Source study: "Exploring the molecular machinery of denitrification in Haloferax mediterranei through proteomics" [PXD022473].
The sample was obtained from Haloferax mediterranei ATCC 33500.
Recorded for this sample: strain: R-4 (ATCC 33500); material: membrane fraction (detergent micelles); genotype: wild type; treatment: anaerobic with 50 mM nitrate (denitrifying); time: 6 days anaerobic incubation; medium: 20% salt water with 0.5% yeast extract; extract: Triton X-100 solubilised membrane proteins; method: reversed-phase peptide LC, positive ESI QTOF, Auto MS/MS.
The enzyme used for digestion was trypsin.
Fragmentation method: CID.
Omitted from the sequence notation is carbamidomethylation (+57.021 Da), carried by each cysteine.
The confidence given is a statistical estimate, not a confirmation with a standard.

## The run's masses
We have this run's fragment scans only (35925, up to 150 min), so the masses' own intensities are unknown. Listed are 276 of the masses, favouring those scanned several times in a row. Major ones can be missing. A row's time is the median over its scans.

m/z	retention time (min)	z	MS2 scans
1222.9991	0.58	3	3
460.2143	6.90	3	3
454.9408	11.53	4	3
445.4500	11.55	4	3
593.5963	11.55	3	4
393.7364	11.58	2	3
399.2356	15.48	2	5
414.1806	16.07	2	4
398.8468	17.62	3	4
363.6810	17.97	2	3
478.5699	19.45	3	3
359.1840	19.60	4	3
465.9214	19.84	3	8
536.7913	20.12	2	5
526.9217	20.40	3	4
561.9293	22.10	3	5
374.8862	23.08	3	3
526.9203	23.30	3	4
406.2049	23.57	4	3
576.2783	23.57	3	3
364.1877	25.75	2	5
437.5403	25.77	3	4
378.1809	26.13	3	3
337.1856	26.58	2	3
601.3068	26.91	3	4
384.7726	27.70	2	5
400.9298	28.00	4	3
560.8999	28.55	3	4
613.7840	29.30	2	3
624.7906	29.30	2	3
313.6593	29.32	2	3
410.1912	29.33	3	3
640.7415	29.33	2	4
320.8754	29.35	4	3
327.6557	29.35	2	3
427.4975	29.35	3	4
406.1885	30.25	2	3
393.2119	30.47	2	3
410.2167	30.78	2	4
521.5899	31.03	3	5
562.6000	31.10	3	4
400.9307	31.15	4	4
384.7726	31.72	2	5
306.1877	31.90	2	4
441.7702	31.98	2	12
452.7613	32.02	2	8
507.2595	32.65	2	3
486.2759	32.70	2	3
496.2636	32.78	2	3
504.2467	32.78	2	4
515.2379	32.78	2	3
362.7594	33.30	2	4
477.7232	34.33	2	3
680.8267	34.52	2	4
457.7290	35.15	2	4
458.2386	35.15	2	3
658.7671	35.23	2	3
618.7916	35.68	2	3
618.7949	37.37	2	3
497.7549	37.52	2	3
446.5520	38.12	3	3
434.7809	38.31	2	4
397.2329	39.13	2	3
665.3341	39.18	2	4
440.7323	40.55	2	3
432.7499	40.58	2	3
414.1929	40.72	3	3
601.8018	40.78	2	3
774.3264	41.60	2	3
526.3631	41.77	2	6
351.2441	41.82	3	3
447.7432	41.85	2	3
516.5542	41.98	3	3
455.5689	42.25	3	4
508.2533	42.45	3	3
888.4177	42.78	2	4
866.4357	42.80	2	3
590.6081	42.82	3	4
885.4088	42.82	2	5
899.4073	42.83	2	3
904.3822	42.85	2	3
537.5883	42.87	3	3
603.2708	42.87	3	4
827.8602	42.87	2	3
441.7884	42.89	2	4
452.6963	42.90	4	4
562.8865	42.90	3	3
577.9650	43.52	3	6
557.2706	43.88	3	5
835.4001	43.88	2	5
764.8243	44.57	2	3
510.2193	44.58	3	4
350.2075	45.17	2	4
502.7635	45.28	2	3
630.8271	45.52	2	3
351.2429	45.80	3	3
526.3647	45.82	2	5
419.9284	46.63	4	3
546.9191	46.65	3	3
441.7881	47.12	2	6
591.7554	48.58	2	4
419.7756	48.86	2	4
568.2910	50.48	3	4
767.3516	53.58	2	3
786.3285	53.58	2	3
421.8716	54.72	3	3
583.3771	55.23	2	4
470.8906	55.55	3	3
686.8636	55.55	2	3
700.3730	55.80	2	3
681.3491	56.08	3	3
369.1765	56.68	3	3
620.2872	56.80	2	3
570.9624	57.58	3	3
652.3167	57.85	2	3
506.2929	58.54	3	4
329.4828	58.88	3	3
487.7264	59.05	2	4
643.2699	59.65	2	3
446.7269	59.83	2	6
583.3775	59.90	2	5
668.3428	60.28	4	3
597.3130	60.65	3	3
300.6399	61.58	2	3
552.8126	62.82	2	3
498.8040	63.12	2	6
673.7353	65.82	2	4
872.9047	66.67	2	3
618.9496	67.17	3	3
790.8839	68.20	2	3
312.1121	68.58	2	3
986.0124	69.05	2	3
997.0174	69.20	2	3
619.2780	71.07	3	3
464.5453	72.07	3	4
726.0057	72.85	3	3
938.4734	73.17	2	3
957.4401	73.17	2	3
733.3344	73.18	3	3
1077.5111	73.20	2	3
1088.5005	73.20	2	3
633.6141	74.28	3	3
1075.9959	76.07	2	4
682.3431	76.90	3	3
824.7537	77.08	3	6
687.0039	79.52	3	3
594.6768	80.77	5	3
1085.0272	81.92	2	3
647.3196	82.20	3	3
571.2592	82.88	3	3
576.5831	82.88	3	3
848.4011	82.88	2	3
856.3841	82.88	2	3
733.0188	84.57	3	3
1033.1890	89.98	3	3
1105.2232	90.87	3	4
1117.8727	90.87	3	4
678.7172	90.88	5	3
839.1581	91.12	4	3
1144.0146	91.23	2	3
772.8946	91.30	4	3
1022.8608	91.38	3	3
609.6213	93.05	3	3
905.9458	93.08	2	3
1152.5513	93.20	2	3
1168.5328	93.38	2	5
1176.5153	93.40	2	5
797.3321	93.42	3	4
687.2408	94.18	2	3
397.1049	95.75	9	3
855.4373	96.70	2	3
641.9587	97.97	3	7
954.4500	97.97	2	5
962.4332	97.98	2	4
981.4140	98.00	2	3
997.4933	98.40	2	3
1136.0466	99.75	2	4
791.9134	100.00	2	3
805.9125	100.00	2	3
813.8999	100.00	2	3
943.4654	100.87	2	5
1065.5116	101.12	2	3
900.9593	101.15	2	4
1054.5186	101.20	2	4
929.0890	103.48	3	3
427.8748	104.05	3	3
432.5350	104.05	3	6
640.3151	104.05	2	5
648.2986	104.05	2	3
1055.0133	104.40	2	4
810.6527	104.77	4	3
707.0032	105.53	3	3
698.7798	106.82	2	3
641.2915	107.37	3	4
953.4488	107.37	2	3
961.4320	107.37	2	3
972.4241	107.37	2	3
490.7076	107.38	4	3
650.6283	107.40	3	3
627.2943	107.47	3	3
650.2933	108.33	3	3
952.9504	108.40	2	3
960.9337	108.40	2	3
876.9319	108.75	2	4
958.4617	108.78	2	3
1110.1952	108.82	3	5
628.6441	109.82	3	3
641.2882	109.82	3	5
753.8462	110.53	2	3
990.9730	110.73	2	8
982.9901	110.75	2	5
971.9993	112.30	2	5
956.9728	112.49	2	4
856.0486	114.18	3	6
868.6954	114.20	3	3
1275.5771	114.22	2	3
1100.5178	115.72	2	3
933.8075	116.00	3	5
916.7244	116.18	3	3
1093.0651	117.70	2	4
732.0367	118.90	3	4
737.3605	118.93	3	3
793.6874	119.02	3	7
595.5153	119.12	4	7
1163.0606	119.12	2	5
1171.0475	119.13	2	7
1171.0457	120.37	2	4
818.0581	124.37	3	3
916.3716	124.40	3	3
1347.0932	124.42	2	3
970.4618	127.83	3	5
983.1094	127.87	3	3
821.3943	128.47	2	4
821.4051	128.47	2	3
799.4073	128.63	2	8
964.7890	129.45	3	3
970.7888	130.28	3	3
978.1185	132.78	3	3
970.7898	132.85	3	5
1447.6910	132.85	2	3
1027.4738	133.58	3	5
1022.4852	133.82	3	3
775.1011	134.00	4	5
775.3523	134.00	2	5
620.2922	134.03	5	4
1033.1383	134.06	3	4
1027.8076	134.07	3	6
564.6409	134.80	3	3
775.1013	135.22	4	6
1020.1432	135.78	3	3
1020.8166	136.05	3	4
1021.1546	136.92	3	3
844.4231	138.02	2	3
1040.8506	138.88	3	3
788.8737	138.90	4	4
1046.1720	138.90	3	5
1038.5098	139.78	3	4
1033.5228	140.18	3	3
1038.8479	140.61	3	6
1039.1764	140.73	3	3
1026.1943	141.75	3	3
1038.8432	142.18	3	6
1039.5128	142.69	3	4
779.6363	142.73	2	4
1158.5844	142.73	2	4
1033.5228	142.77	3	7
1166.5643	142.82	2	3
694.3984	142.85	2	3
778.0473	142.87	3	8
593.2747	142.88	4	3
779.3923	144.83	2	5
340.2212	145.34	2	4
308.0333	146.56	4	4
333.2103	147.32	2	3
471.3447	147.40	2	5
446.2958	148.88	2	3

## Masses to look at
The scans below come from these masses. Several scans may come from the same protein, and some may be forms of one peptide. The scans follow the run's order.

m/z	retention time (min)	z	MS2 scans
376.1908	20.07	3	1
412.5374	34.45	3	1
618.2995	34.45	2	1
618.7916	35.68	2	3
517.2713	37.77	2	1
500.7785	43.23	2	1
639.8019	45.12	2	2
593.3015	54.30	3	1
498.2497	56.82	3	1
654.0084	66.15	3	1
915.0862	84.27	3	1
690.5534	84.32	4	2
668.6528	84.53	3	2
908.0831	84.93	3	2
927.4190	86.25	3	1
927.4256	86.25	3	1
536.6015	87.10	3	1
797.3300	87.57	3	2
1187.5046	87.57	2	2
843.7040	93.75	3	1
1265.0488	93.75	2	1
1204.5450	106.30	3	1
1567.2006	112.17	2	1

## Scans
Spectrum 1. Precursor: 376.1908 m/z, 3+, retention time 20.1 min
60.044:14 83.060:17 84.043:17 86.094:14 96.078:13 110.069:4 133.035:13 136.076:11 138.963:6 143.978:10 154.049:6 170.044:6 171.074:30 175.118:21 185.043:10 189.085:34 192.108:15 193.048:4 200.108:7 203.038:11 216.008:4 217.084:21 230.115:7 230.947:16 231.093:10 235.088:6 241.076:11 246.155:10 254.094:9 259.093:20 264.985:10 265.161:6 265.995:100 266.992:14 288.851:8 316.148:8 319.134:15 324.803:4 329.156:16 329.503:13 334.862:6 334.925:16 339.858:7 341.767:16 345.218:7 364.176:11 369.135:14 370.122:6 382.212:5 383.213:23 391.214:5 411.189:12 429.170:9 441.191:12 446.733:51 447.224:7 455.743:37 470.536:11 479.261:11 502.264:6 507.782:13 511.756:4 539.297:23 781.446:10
Candidate peptides:
1. SEEEIGVHAR (very high)
Source protein: 4-hydroxy-tetrahydrodipicolinate reductase (dapB, I3R3L4)
Peak assignments:
* 60.04 = a1
* 84.04 = E-H2O immonium
* 86.09 = L/I immonium
* 110.07 = H immonium
* 175.12 = y1
* 189.09 = a2
* 192.11 = y3²⁺
* 217.08 = b2
* 246.16 = y2
* 382.21 = y7-H2O²⁺
* 383.21 = y3
* 391.21 = y7²⁺
* 446.73 = y8-H2O²⁺
* 447.22 = y8-NH3²⁺
* 455.74 = y8²⁺
* 511.76 = y9-NH3²⁺
* 539.30 = y5
* 781.45 = y7

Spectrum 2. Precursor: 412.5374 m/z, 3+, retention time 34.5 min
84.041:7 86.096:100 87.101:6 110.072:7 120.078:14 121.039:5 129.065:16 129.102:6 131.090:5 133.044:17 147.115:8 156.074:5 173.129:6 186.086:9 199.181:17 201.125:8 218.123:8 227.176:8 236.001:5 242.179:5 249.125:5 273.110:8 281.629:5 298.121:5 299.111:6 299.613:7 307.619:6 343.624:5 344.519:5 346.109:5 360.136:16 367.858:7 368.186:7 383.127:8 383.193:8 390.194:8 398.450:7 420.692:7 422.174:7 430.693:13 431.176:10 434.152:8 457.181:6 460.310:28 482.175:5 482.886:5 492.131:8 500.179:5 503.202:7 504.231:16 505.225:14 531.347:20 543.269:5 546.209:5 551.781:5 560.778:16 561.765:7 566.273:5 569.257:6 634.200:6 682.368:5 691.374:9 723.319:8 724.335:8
Candidate peptides:
1. AGACANCASILK (very high)
Source protein: (2Fe-2S)-binding protein (fdx, I3R8W4)
Peak assignments:
* 86.10 = L/I immonium
* 87.10 = L/I immonium iso1
* 129.07 = b2
* 129.10 = y1-H2O
* 133.04 = C(cam) immonium
* 147.12 = y1
* 360.14 = b4
* 431.18 = b5
* 460.31 = y4
* 531.35 = y5
* 691.37 = y6

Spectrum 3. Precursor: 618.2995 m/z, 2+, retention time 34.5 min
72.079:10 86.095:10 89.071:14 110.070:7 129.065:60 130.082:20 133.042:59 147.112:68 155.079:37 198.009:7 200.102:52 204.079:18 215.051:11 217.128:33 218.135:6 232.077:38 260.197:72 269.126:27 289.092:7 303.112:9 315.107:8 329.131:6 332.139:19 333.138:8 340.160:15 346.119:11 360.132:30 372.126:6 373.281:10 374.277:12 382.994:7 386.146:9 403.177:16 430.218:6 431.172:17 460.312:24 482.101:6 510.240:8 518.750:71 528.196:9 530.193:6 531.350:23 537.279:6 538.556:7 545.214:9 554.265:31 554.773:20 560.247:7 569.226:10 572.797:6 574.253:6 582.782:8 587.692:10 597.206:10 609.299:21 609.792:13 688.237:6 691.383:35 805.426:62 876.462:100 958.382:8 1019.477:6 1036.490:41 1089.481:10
The same neutral mass as scan 2, at another charge and at about the same time. The peaks in common include that scan's b2, b4, b5, y1, y4, y5 and y6.
Candidate peptides:
1. AGACANCASILK (very high)
Source protein: (2Fe-2S)-binding protein (fdx, I3R8W4)
Peak assignments:
* 86.10 = L/I immonium
* 129.07 = b2
* 133.04 = C(cam) immonium
* 147.11 = y1
* 200.10 = b3
* 204.08 = internal AC-CO
* 232.08 = internal AC
* 260.20 = y2
* 303.11 = internal ACA
* 332.14 = a4
* 346.12 = internal CAN
* 360.13 = b4
* 373.28 = y3
* 403.18 = a5
* 430.22 = y8-NH3²⁺
* 431.17 = b5
* 460.31 = y4
* 510.24 = y9-NH3²⁺
* 518.75 = y9²⁺
* 528.20 = b6-NH3
* 531.35 = y5
* 545.21 = b6
* 554.27 = y10²⁺
* 582.78 = y11²⁺
* 609.30 = parent-H2O²⁺
* 609.79 = parent-NH3²⁺
* 691.38 = y6
* 805.43 = y7
* 876.46 = y8
* 958.38 = b10-H2O
* 1019.48 = y9-NH3
* 1036.49 = y9
* 1089.48 = b11

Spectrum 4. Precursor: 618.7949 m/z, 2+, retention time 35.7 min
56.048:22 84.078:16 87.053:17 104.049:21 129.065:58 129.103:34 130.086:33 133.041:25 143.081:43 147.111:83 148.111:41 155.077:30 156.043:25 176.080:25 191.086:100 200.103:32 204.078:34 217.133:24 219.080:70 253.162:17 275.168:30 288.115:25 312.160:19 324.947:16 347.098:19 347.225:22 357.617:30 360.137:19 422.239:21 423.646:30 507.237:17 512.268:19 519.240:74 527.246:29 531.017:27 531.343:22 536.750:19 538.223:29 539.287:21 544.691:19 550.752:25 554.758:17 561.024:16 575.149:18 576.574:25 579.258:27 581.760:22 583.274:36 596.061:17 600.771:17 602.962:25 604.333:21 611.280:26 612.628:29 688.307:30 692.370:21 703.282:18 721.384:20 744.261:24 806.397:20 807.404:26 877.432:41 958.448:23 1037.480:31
Compared with scan 2, this peptide measures about 0.98 Da heavier. Recurring here: that scan's b2, b4, y1 and y5.
Candidate peptides:
1. AGACAN(+0.98)CASILK (high)
Source protein: (2Fe-2S)-binding protein (fdx, I3R8W4)
Peak assignments:
* 129.07 = b2
* 129.10 = y1-H2O
* 130.09 = y1-NH3
* 133.04 = C(cam) immonium
* 147.11 = y1
* 200.10 = b3
* 347.10 = internal CAN(+0.98)
* 360.14 = b4
* 519.24 = y9²⁺
* 531.34 = y5
* 554.76 = y10²⁺
* 583.27 = y11²⁺
* 806.40 = y7
* 877.43 = y8
* 1037.48 = y9

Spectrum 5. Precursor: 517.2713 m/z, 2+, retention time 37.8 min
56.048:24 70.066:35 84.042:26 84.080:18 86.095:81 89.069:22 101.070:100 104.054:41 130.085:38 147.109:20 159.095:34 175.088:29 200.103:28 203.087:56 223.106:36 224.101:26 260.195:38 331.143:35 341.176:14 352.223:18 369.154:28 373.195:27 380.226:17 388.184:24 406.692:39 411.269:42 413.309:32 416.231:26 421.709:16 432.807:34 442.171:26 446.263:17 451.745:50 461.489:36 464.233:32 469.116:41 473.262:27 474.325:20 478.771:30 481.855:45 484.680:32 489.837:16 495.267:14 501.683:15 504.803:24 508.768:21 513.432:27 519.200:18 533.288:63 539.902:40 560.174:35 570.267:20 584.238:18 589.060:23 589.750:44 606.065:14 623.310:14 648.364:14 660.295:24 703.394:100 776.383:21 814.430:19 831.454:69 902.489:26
Candidate peptides:
1. MAQGLSADIK (very high)
Source protein: Aldehyde dehydrogenase (putA, I3R3V2)
Peak assignments:
* 84.08 = K-NH3 immonium
* 86.10 = L/I immonium
* 101.07 = Q immonium
* 104.05 = M immonium
* 130.09 = y1-NH3
* 175.09 = a2
* 203.09 = b2
* 260.20 = y2
* 331.14 = b3
* 416.23 = y8²⁺
* 446.26 = y4
* 451.75 = y9²⁺
* 533.29 = y5
* 570.27 = b6-H2O
* 703.39 = y7
* 814.43 = y8-NH3
* 831.45 = y8
* 902.49 = y9

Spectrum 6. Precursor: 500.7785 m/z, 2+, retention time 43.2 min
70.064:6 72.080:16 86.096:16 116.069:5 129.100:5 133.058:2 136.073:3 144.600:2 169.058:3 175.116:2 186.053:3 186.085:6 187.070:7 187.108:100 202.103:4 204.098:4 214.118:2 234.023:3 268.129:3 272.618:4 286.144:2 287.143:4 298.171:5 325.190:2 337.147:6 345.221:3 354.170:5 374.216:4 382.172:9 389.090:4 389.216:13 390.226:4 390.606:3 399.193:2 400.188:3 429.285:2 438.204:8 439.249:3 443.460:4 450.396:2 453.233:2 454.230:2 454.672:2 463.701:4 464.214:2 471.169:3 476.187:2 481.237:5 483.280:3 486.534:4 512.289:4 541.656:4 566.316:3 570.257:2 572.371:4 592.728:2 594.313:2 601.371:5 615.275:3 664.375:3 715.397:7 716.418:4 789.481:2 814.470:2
Candidate peptides:
1. EGVNVLVDR (very high)
Source protein: Aldehyde dehydrogenase (putA, I3R3V2)
Peak assignments:
* 72.08 = V immonium
* 86.10 = L/I immonium
* 169.06 = b2-H2O
* 175.12 = y1
* 187.07 = b2
* 268.13 = b3-H2O
* 286.14 = b3
* 382.17 = b4-H2O
* 389.22 = y3
* 400.19 = b4
* 481.24 = b5-H2O
* 594.31 = b6-H2O
* 601.37 = y5
* 715.40 = y6
* 814.47 = y7

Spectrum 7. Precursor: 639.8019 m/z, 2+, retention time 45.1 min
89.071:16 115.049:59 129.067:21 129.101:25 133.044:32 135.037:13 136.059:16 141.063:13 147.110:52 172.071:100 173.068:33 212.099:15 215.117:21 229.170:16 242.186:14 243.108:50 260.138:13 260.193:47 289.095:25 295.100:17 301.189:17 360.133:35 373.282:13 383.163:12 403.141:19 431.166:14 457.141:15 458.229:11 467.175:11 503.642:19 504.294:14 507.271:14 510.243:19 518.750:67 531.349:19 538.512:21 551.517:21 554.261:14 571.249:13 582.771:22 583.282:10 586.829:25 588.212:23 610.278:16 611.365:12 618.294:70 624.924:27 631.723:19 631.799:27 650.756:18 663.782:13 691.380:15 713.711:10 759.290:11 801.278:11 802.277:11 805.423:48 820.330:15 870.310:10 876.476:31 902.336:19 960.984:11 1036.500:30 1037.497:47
Against scan 2, the neutral mass is about 43.00 Da heavier. Recurring here: that scan's y1, y5 and y6. Shifted by that mass: scan 2's b4 to 403.14.
Candidate peptides:
1. (+43.01)-AGACANCASILK (high)
Source protein: (2Fe-2S)-binding protein (fdx, I3R8W4)
Peak assignments:
* 115.05 = b1
* 129.07 = internal GA
* 129.10 = y1-H2O
* 133.04 = C(cam) immonium
* 147.11 = y1
* 172.07 = b2
* 215.12 = a3
* 242.19 = y2-H2O
* 243.11 = b3
* 260.19 = y2
* 289.10 = internal GAC
* 360.13 = internal GACA
* 373.28 = y3
* 403.14 = b4
* 510.24 = y9-NH3²⁺
* 518.75 = y9²⁺
* 531.35 = y5
* 554.26 = y10²⁺
* 582.77 = y11²⁺
* 588.21 = b6
* 691.38 = y6
* 801.28 = b8-H2O
* 802.28 = b8-H2O iso1
* 805.42 = y7
* 876.48 = y8
* 1036.50 = y9

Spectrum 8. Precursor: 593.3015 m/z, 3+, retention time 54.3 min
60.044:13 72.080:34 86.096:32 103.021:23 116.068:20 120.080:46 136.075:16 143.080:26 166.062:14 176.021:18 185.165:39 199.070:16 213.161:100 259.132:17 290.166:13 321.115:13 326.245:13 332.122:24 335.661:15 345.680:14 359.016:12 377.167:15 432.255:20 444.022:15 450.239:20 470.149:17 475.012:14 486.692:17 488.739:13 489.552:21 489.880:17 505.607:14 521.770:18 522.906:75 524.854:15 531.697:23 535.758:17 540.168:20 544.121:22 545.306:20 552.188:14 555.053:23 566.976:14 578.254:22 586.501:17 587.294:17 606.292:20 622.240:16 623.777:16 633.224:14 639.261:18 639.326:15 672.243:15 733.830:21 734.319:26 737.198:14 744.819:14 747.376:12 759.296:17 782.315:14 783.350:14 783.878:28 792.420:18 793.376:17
Candidate peptides:
1. LVVHEDVYDEFKER (high)
Source protein: Aldehyde dehydrogenase (putA, I3R3V2)
Peak assignments:
* 72.08 = V immonium
* 86.10 = L/I immonium
* 120.08 = F immonium
* 136.08 = Y immonium
* 185.17 = a2
* 213.16 = b2
* 290.17 = y4²⁺
* 345.68 = y5-H2O²⁺
* 432.26 = y3
* 489.55 = y11³⁺
* 535.76 = b9²⁺
* 587.29 = parent-H2O³⁺
* 733.83 = y11²⁺
* 783.35 = y12²⁺
* 792.42 = b7
* 793.38 = b13-H2O²⁺

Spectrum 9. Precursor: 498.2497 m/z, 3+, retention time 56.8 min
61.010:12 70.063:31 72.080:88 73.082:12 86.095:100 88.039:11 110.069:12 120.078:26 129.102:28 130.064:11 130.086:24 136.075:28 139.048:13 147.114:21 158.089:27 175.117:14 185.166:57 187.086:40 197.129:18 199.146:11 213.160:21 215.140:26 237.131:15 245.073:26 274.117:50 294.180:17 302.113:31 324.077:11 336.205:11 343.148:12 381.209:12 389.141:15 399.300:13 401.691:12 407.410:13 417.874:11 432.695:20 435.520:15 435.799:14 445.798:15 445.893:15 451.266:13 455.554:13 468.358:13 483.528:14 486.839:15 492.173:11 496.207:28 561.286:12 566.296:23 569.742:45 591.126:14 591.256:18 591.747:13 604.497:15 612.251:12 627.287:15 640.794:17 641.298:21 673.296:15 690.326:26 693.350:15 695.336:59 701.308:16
Candidate peptides:
1. LVVHEDVYDEFK (very high)
Source protein: Aldehyde dehydrogenase (putA, I3R3V2)
Peak assignments:
* 72.08 = V immonium
* 73.08 = V immonium iso1
* 86.10 = L/I immonium
* 88.04 = D immonium
* 110.07 = H immonium
* 120.08 = F immonium
* 129.10 = y1-H2O
* 130.09 = y1-NH3
* 136.08 = Y immonium
* 147.11 = y1
* 185.17 = a2
* 213.16 = b2
* 294.18 = y2
* 336.21 = internal VVH
* 591.26 = y9²⁺
* 640.79 = y10²⁺
* 641.30 = y10²⁺ iso1
* 690.33 = y11²⁺
* 693.35 = b6
* 701.31 = y5

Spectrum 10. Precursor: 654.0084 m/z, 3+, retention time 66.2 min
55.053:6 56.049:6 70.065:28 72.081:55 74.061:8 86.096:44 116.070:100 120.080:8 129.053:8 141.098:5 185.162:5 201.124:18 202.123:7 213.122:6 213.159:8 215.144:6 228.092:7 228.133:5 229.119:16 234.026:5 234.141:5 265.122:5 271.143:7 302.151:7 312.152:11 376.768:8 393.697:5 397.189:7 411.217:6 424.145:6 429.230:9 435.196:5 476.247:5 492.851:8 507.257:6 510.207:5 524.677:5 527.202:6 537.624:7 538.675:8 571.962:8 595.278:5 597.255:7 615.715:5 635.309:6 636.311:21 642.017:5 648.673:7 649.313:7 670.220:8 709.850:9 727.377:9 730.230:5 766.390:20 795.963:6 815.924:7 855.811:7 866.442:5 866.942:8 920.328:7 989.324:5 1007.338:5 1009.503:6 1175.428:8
Candidate peptides:
1. IDTVLFTGSAEVGHEVASK (high)
Source protein: Aldehyde dehydrogenase (putA, I3R3V2)
Peak assignments:
* 72.08 = V immonium
* 74.06 = y1²⁺
* 86.10 = L/I immonium
* 120.08 = F immonium
* 201.12 = a2
* 229.12 = b2
* 234.14 = y2
* 312.15 = b3-H2O
* 411.22 = b4-H2O
* 429.23 = b4
* 636.31 = y13²⁺
* 709.85 = y14²⁺
* 727.38 = y7
* 766.39 = y15²⁺
* 815.92 = y16²⁺
* 866.44 = y17²⁺
* 866.94 = y17²⁺ iso1
* 1009.50 = y10-NH3

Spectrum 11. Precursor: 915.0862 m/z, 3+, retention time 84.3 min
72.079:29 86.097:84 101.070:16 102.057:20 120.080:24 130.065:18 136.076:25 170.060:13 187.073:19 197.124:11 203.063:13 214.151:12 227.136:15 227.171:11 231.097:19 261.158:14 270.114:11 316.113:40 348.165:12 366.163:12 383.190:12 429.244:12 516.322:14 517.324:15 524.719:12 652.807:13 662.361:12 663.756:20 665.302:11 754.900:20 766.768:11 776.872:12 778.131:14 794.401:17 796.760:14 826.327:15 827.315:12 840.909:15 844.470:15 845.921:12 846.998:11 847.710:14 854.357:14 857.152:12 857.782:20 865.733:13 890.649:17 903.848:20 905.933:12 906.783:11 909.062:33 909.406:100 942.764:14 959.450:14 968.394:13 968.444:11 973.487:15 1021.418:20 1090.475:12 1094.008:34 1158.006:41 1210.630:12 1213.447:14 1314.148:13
Candidate peptides:
1. EGEIEMDMQQILSDEEVNDKNVR with a sodium ion in place of a proton (+21.982 Da) (unlocalised) (low)
Source protein: (2Fe-2S)-binding protein (fdx, I3R8W4), if the peptide is right
Peak assignments:
* 72.08 = V immonium
* 86.10 = L/I immonium
* 101.07 = Q immonium
* 187.07 = b2
* 316.11 = b3
* 516.32 = y4
* 652.81 = y11²⁺
* 844.47 = y7
* 909.06 = parent-H2O³⁺
* 909.41 = parent-NH3³⁺
* 973.49 = y8
* 1158.01 = y19²⁺
* 1213.45 = b10

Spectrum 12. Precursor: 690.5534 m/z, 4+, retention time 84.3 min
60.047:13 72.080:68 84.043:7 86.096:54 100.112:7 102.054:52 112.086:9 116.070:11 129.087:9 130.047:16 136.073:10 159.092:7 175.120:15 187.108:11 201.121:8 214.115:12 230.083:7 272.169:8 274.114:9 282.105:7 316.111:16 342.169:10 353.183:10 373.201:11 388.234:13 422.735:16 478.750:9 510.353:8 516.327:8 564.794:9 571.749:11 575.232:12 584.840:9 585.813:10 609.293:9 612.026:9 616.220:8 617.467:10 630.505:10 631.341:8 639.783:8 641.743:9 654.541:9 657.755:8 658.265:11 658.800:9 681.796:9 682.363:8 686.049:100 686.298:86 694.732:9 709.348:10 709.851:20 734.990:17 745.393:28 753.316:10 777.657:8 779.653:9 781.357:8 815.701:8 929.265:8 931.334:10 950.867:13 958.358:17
Candidate peptides:
1. EGEIEMDMQQILSDEEVNDKNVR + a calcium ion in place of two protons (+37.947 Da) (site open) (low)
Source protein: (2Fe-2S)-binding protein (fdx, I3R8W4), if the peptide is right
Peak assignments:
* 72.08 = V immonium
* 84.04 = E-H2O immonium
* 86.10 = L/I immonium
* 102.05 = a1
* 112.09 = R-NH3 immonium
* 175.12 = y1
* 316.11 = b3
* 373.20 = y6²⁺
* 388.23 = y3
* 422.74 = y7²⁺
* 478.75 = y8-NH3²⁺
* 516.33 = y4
* 609.29 = y10²⁺
* 631.34 = y5
* 686.05 = parent-H2O⁴⁺
* 686.30 = parent-NH3⁴⁺
* 709.35 = y12²⁺
* 745.39 = y6
* 777.66 = y19³⁺

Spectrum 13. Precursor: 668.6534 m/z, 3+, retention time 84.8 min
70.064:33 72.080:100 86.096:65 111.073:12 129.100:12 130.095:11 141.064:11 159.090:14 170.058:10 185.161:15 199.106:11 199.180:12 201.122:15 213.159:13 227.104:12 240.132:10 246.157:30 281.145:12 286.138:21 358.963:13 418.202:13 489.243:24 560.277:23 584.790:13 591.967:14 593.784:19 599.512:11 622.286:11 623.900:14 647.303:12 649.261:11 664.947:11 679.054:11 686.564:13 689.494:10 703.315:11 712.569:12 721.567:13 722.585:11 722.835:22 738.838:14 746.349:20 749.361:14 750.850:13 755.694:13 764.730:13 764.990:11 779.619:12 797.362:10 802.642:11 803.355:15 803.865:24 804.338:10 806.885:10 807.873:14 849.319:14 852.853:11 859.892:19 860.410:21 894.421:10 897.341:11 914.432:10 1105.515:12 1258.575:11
Candidate peptides:
1. ADVIEAYHMVEWAAGDAR (very high)
Source protein: Aldehyde dehydrogenase (putA, I3R3V2)
Peak assignments:
* 72.08 = V immonium
* 86.10 = L/I immonium
* 159.09 = W immonium
* 213.16 = internal VI
* 246.16 = y2
* 286.14 = b3
* 418.20 = y4
* 489.24 = y5
* 560.28 = y6
* 703.32 = y12²⁺
* 722.84 = b12²⁺
* 738.84 = y13²⁺
* 746.35 = y7
* 803.36 = y14²⁺
* 859.89 = y15²⁺
* 1105.52 = y10
* 1258.58 = b11

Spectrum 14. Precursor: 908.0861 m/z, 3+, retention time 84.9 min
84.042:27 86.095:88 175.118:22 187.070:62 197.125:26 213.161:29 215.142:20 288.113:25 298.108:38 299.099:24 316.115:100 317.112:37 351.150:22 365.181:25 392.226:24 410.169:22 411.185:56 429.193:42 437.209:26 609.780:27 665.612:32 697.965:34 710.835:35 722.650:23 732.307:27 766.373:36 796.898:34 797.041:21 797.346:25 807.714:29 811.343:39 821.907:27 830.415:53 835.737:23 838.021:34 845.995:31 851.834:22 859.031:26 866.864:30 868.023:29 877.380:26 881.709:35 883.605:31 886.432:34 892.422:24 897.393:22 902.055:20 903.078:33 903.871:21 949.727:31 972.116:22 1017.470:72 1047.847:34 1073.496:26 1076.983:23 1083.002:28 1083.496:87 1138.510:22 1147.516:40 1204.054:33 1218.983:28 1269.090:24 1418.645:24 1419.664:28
Candidate peptides:
1. EGEIEMDMQQILSDEEVN(+0.98)DKNVR (low)
2. EGEIEMDMQQILSDEEVNDKN(+0.98)VR (low)
Same sequence; the site is what is uncertain.
Source protein: (2Fe-2S)-binding protein (fdx, I3R8W4), if the peptide is right
Peak assignments for the leading candidate:
* 86.10 = L/I immonium
* 175.12 = y1
* 187.07 = b2
* 298.11 = b3-H2O
* 316.12 = b3
* 365.18 = y6-NH3²⁺
* 411.19 = b4-H2O
* 429.19 = b4
* 609.78 = y10²⁺
* 766.37 = y13²⁺
* 821.91 = y14-NH3²⁺
* 830.42 = y14²⁺
* 1017.47 = y17²⁺
* 1083.00 = y18²⁺
* 1138.51 = y19-H2O²⁺
* 1147.52 = y19²⁺
* 1204.05 = y20²⁺

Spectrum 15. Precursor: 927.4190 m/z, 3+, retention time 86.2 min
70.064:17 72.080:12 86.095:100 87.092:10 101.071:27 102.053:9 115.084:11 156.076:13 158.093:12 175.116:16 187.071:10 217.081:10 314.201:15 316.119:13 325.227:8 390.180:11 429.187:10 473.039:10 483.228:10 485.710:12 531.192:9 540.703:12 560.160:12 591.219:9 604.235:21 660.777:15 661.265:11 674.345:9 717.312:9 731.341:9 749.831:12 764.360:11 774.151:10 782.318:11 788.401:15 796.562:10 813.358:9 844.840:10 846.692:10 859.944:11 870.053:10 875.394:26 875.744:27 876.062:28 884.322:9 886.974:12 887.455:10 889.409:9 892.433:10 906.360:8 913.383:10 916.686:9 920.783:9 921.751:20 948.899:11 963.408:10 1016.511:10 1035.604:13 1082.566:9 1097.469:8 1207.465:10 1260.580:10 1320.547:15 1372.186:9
Candidate peptides:
1. EGEIEM(+15.99)DMQQILSDEEVNDK(+43.01)NVR (very low)
2. EGEIEMDM(+15.99)QQILSDEEVNDK(+43.01)NVR (very low)
Same sequence; the site is what is uncertain.
Source protein: (2Fe-2S)-binding protein (fdx, I3R8W4), if the peptide is right
Peak assignments for the leading candidate:
* 72.08 = V immonium
* 86.10 = L/I immonium
* 101.07 = Q immonium
* 102.05 = a1
* 158.09 = y1-NH3
* 175.12 = y1
* 187.07 = b2
* 316.12 = b3
* 674.35 = y5
* 788.40 = y6
* 887.46 = y7
* 921.75 = parent-NH3³⁺
* 1016.51 = y8
* 1207.47 = b10
* 1260.58 = y10
* 1320.55 = b11

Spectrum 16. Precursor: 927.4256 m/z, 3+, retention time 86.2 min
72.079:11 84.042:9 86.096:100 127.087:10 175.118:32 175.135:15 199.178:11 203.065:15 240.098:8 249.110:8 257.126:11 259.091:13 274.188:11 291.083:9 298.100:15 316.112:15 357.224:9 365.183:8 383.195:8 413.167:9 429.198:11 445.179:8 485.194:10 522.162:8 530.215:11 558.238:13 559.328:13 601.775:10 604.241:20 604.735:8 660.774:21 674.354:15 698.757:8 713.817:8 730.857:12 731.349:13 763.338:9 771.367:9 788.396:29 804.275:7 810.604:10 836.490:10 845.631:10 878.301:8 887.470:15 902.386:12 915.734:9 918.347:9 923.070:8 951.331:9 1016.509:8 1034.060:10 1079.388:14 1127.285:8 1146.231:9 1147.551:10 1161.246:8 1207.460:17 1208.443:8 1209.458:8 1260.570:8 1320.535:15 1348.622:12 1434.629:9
Candidate peptides:
1. EGEIEMDM(+15.99)QQILSDEEVNDK(+43.01)NVR (low)
2. EGEIEM(+15.99)DMQQILSDEEVNDK(+43.01)NVR (very low)
Same sequence; the site is what is uncertain.
Source protein: (2Fe-2S)-binding protein (fdx, I3R8W4)
Peak assignments for the leading candidate:
* 72.08 = V immonium
* 86.10 = L/I immonium
* 175.12 = y1
* 203.07 = internal SD
* 259.09 = internal EE
* 274.19 = y2
* 298.10 = b3-H2O
* 316.11 = b3
* 429.20 = b4
* 522.16 = internal MDM(+15.99)Q
* 558.24 = b5
* 559.33 = y4
* 674.35 = y5
* 730.86 = y12²⁺
* 771.37 = y6-NH3
* 788.40 = y6
* 887.47 = y7
* 951.33 = b8
* 1016.51 = y8
* 1079.39 = b9
* 1207.46 = b10
* 1260.57 = y10
* 1320.54 = b11

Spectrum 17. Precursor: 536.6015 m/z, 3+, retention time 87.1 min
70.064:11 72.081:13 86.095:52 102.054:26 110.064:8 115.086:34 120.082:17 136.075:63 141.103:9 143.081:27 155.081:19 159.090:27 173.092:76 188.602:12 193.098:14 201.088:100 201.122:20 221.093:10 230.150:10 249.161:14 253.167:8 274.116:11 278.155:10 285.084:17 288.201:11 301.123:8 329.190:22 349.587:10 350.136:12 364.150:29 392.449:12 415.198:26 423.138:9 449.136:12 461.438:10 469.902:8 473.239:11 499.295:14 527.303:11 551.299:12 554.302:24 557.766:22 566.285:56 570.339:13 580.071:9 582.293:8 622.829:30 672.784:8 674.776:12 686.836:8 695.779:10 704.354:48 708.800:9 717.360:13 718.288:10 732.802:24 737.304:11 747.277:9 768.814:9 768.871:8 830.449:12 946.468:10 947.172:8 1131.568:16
Candidate peptides:
1. AEYLWDIYHELR (very high)
Source protein: Aldehyde dehydrogenase (putA, I3R3V2)
Peak assignments:
* 86.10 = L/I immonium
* 102.05 = E immonium
* 136.08 = Y immonium
* 159.09 = W immonium
* 173.09 = a2
* 201.09 = b2
* 288.20 = y2
* 364.15 = b3
* 415.20 = internal LWD
* 469.90 = y10³⁺
* 473.24 = y7²⁺
* 554.30 = y4
* 557.77 = y8-NH3²⁺
* 566.29 = y8²⁺
* 622.83 = y9²⁺
* 704.35 = y10²⁺
* 717.36 = y5
* 768.87 = y11²⁺
* 830.45 = y6
* 1131.57 = y8

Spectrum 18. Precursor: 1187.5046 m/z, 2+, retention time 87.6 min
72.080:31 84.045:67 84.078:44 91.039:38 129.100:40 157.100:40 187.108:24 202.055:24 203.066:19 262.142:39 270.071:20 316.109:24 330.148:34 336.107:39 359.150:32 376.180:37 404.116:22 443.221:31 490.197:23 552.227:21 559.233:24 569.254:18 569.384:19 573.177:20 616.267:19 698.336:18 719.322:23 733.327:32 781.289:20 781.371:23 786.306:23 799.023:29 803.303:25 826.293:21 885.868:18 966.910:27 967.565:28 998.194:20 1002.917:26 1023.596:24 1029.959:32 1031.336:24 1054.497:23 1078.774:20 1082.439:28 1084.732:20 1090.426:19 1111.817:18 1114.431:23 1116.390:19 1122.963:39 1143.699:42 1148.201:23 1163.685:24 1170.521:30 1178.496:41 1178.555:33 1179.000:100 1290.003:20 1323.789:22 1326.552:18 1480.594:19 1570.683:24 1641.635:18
Candidate peptides: none found

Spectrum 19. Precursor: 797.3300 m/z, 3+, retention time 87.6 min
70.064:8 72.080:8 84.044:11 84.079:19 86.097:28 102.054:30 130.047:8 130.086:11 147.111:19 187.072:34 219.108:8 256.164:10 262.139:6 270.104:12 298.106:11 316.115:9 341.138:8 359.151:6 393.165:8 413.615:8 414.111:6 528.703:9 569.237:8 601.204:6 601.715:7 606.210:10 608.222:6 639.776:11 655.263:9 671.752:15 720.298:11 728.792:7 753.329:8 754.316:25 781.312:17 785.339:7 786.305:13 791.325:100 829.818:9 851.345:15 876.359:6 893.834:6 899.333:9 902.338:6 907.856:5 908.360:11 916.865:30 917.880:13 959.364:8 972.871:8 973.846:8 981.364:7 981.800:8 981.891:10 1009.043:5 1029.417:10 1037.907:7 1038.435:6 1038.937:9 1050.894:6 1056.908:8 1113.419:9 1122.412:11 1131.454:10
Candidate peptides:
1. EGEIEMDMQQILSDEEVNDK with a calcium ion in place of two protons (+37.947 Da) (unlocalised) (very low)
Source protein: (2Fe-2S)-binding protein (fdx, I3R8W4), if the peptide is right
Peak assignments:
* 72.08 = V immonium
* 84.04 = E-H2O immonium
* 86.10 = L/I immonium
* 102.05 = a1
* 130.09 = y1-NH3
* 147.11 = y1
* 187.07 = b2
* 262.14 = y2
* 298.11 = b3-H2O
* 316.12 = b3
* 359.15 = y3-NH3
* 785.34 = y13-NH3²⁺
* 786.31 = b7-H2O
* 791.33 = parent-H2O³⁺
* 851.35 = y14²⁺
* 907.86 = y15-H2O²⁺
* 908.36 = y15-NH3²⁺
* 916.87 = y15²⁺
* 972.87 = y16-NH3²⁺
* 1029.42 = y17-NH3²⁺

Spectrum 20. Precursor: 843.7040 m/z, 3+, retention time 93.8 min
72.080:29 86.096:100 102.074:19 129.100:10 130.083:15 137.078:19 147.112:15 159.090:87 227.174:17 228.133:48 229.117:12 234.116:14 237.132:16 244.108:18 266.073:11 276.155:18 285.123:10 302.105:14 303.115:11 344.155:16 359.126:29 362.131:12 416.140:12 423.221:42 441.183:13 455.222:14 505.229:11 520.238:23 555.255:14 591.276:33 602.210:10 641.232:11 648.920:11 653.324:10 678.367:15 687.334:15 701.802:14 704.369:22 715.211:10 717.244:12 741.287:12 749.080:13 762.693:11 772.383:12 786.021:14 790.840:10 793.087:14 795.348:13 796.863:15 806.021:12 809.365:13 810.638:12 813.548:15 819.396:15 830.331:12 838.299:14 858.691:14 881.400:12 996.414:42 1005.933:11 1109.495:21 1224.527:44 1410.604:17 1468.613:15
Candidate peptides:
1. LNYEALDDQGWDLDDDDLFEK (very high)
Source protein: (2Fe-2S)-binding protein (fdx, I3R8W4)
Peak assignments:
* 86.10 = L/I immonium
* 129.10 = y1-H2O
* 147.11 = y1
* 159.09 = W immonium
* 228.13 = b2
* 229.12 = internal LD
* 244.11 = internal GW
* 276.16 = y2
* 416.14 = internal DDQG
* 423.22 = y3
* 505.23 = internal DLFE
* 520.24 = b4
* 555.26 = y9²⁺
* 591.28 = b5
* 687.33 = b6-NH3
* 704.37 = b6
* 819.40 = b7
* 881.40 = y7
* 996.41 = y8
* 1109.50 = y9
* 1224.53 = y10
* 1410.60 = y11

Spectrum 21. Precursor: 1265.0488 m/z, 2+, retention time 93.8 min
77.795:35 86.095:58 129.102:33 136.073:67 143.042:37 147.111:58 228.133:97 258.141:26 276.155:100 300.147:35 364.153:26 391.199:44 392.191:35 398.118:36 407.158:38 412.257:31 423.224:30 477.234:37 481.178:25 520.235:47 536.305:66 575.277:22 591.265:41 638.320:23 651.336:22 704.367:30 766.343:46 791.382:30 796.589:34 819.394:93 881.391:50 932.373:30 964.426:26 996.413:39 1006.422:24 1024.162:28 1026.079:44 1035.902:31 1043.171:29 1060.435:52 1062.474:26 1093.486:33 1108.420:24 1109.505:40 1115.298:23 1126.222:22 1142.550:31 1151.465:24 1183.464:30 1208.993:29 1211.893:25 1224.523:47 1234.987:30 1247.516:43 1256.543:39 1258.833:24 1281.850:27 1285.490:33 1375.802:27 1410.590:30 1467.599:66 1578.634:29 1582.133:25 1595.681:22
Same neutral mass as scan 20, in a different charge state and at about the same time. Shared peaks include that scan's y1, y2, y3, y7, y8, y9, y10 and y11.
Candidate peptides:
1. LNYEALDDQGWDLDDDDLFEK (very high)
Source protein: (2Fe-2S)-binding protein (fdx, I3R8W4)
Peak assignments:
* 86.10 = L/I immonium
* 129.10 = y1-H2O
* 136.07 = Y immonium
* 147.11 = y1
* 228.13 = b2
* 258.14 = y2-H2O
* 276.16 = y2
* 391.20 = b3
* 407.16 = internal NYE
* 423.22 = y3
* 477.23 = internal YEAL
* 520.24 = b4
* 536.31 = y4
* 651.34 = y5
* 704.37 = b6
* 819.39 = b7
* 881.39 = y7
* 996.41 = y8
* 1062.47 = b9
* 1109.51 = y9
* 1151.47 = y19²⁺
* 1224.52 = y10
* 1256.54 = parent-NH3²⁺
* 1410.59 = y11
* 1467.60 = y12
* 1578.63 = y13-NH3
* 1595.68 = y13

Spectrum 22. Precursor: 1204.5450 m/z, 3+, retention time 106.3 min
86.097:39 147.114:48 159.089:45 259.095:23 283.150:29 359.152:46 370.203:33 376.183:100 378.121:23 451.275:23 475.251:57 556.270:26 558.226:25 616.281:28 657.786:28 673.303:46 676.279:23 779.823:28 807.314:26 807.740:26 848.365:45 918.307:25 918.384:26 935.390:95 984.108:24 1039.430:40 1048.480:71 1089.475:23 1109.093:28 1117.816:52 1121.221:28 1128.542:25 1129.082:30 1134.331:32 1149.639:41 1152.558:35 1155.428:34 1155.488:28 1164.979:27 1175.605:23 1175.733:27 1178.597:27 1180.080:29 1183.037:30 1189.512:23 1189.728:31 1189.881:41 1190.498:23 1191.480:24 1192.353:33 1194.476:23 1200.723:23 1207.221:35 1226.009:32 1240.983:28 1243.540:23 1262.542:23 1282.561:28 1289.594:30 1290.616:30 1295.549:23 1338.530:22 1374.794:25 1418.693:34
Candidate peptides:
1. AGACANCASILK(+43.01)EGEIEMDMQQILSDEEVNDK (very low)
Source protein: (2Fe-2S)-binding protein (fdx, I3R8W4), if the peptide is right
Peak assignments:
* 86.10 = L/I immonium
* 147.11 = y1
* 359.15 = y3-NH3
* 376.18 = y3
* 475.25 = y4
* 779.82 = b15-NH3²⁺
* 848.37 = y7
* 918.38 = y8-NH3
* 935.39 = y8
* 1048.48 = y9
* 1089.48 = b11
* 1226.01 = b22²⁺
* 1243.54 = b12-NH3
* 1282.56 = b23²⁺

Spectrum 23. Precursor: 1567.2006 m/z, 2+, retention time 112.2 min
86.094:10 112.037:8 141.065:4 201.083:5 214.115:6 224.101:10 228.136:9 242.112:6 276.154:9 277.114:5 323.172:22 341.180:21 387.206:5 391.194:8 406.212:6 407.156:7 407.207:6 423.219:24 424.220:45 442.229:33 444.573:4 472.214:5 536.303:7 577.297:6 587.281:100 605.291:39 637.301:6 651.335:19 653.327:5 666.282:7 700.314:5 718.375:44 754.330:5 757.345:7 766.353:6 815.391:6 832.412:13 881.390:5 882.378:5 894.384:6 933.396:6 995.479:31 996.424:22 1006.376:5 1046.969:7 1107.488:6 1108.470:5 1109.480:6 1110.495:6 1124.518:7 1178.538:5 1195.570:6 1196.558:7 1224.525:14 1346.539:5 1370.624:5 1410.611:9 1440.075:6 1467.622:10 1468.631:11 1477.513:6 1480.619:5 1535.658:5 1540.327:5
Against scan 20, this peptide measures about 604.30 Da heavier. The peaks in common include that scan's y2, y3, y7, y8, y9, y10 and y11. Moved by the same mass: that scan's b2 to 832.41 (b7 here), b4 to 1124.52 (b9 here), b5 to 1195.57 (b10 here).
Candidate peptides:
1. (+43.01)-PTVTYLNYEALDDQGWDLDDDDLFEK (high)
Source protein: (2Fe-2S)-binding protein (fdx, I3R8W4)
Peak assignments:
* 86.09 = L/I immonium
* 141.07 = b1
* 214.12 = a2
* 224.10 = b2-H2O
* 228.14 = internal LN
* 242.11 = b2
* 276.15 = y2
* 323.17 = b3-H2O
* 341.18 = b3
* 391.19 = internal YLN
* 407.16 = internal NYE
* 423.22 = y3
* 424.22 = b4-H2O
* 442.23 = b4
* 472.21 = internal GWDL
* 536.30 = y4
* 577.30 = a5
* 587.28 = b5-H2O
* 605.29 = b5
* 651.34 = y5
* 718.38 = b6
* 766.35 = y6
* 815.39 = b7-NH3
* 832.41 = b7
* 881.39 = y7
* 995.48 = b8
* 996.42 = y8
* 1107.49 = b9-NH3
* 1109.48 = y9
* 1124.52 = b9
* 1178.54 = b10-NH3
* 1195.57 = b10
* 1224.53 = y10
* 1410.61 = y11
* 1467.62 = y12
* 1468.63 = y12 iso1

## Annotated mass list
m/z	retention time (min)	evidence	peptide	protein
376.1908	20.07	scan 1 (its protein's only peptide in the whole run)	SEEEIGVHAR	dapB (rests on one peptide)
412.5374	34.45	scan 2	AGACANCASILK	fdx
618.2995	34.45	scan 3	AGACANCASILK	fdx
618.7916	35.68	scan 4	AGACAN(+0.98)CASILK	fdx
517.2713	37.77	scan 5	MAQGLSADIK	putA
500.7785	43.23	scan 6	EGVNVLVDR	putA
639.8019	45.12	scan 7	(+43.01)-AGACANCASILK	fdx
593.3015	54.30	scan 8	LVVHEDVYDEFKER	putA
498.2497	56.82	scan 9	LVVHEDVYDEFK	putA
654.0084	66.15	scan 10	IDTVLFTGSAEVGHEVASK	putA
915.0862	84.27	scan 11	EGEIEMDMQQILSDEEVNDKNVR and a sodium ion in place of a proton (+21.982 Da), position not fixed by the fragments (only a guess)	fdx, if the peptide is right
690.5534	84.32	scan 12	EGEIEMDMQQILSDEEVNDKNVR and a calcium ion in place of two protons (+37.947 Da), position not fixed by the fragments (only a guess)	fdx, if the peptide is right
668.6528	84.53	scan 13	ADVIEAYHMVEWAAGDAR	putA
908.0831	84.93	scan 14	EGEIEMDMQQILSDEEVN(+0.98)DKNVR (only a guess)	fdx, if the peptide is right
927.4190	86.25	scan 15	EGEIEM(+15.99)DMQQILSDEEVNDK(+43.01)NVR (only a guess)	fdx, if the peptide is right
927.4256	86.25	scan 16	EGEIEMDM(+15.99)QQILSDEEVNDK(+43.01)NVR (site uncertain)	fdx
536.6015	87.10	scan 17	AEYLWDIYHELR	putA
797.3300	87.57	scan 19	EGEIEMDMQQILSDEEVNDK with a calcium ion in place of two protons (+37.947 Da) (unlocalised) (only a guess)	fdx, if the peptide is right
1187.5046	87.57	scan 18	not assigned	-
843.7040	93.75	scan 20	LNYEALDDQGWDLDDDDLFEK	fdx
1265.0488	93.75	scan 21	LNYEALDDQGWDLDDDDLFEK	fdx
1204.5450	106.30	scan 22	AGACANCASILK(+43.01)EGEIEMDMQQILSDEEVNDK (only a guess)	fdx, if the peptide is right
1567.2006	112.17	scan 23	(+43.01)-PTVTYLNYEALDDQGWDLDDDDLFEK	fdx

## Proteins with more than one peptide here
- Scans 2, 3, 4, 7, 16, 20, 21 and 23: 4 peptides of (2Fe-2S)-binding protein (fdx, I3R8W4). These scans cover residues 2-27 and 66-100 of its 129 residues. Scans 11, 12, 14, 15, 19 and 22 may belong here too.
- Scans 5, 6, 8, 9, 10, 13 and 17: 7 peptides of Aldehyde dehydrogenase (putA, I3R3V2). These scans cover residues 68-79, 102-119, 220-238, 290-303, 345-353 and 494-503 of its 507 residues.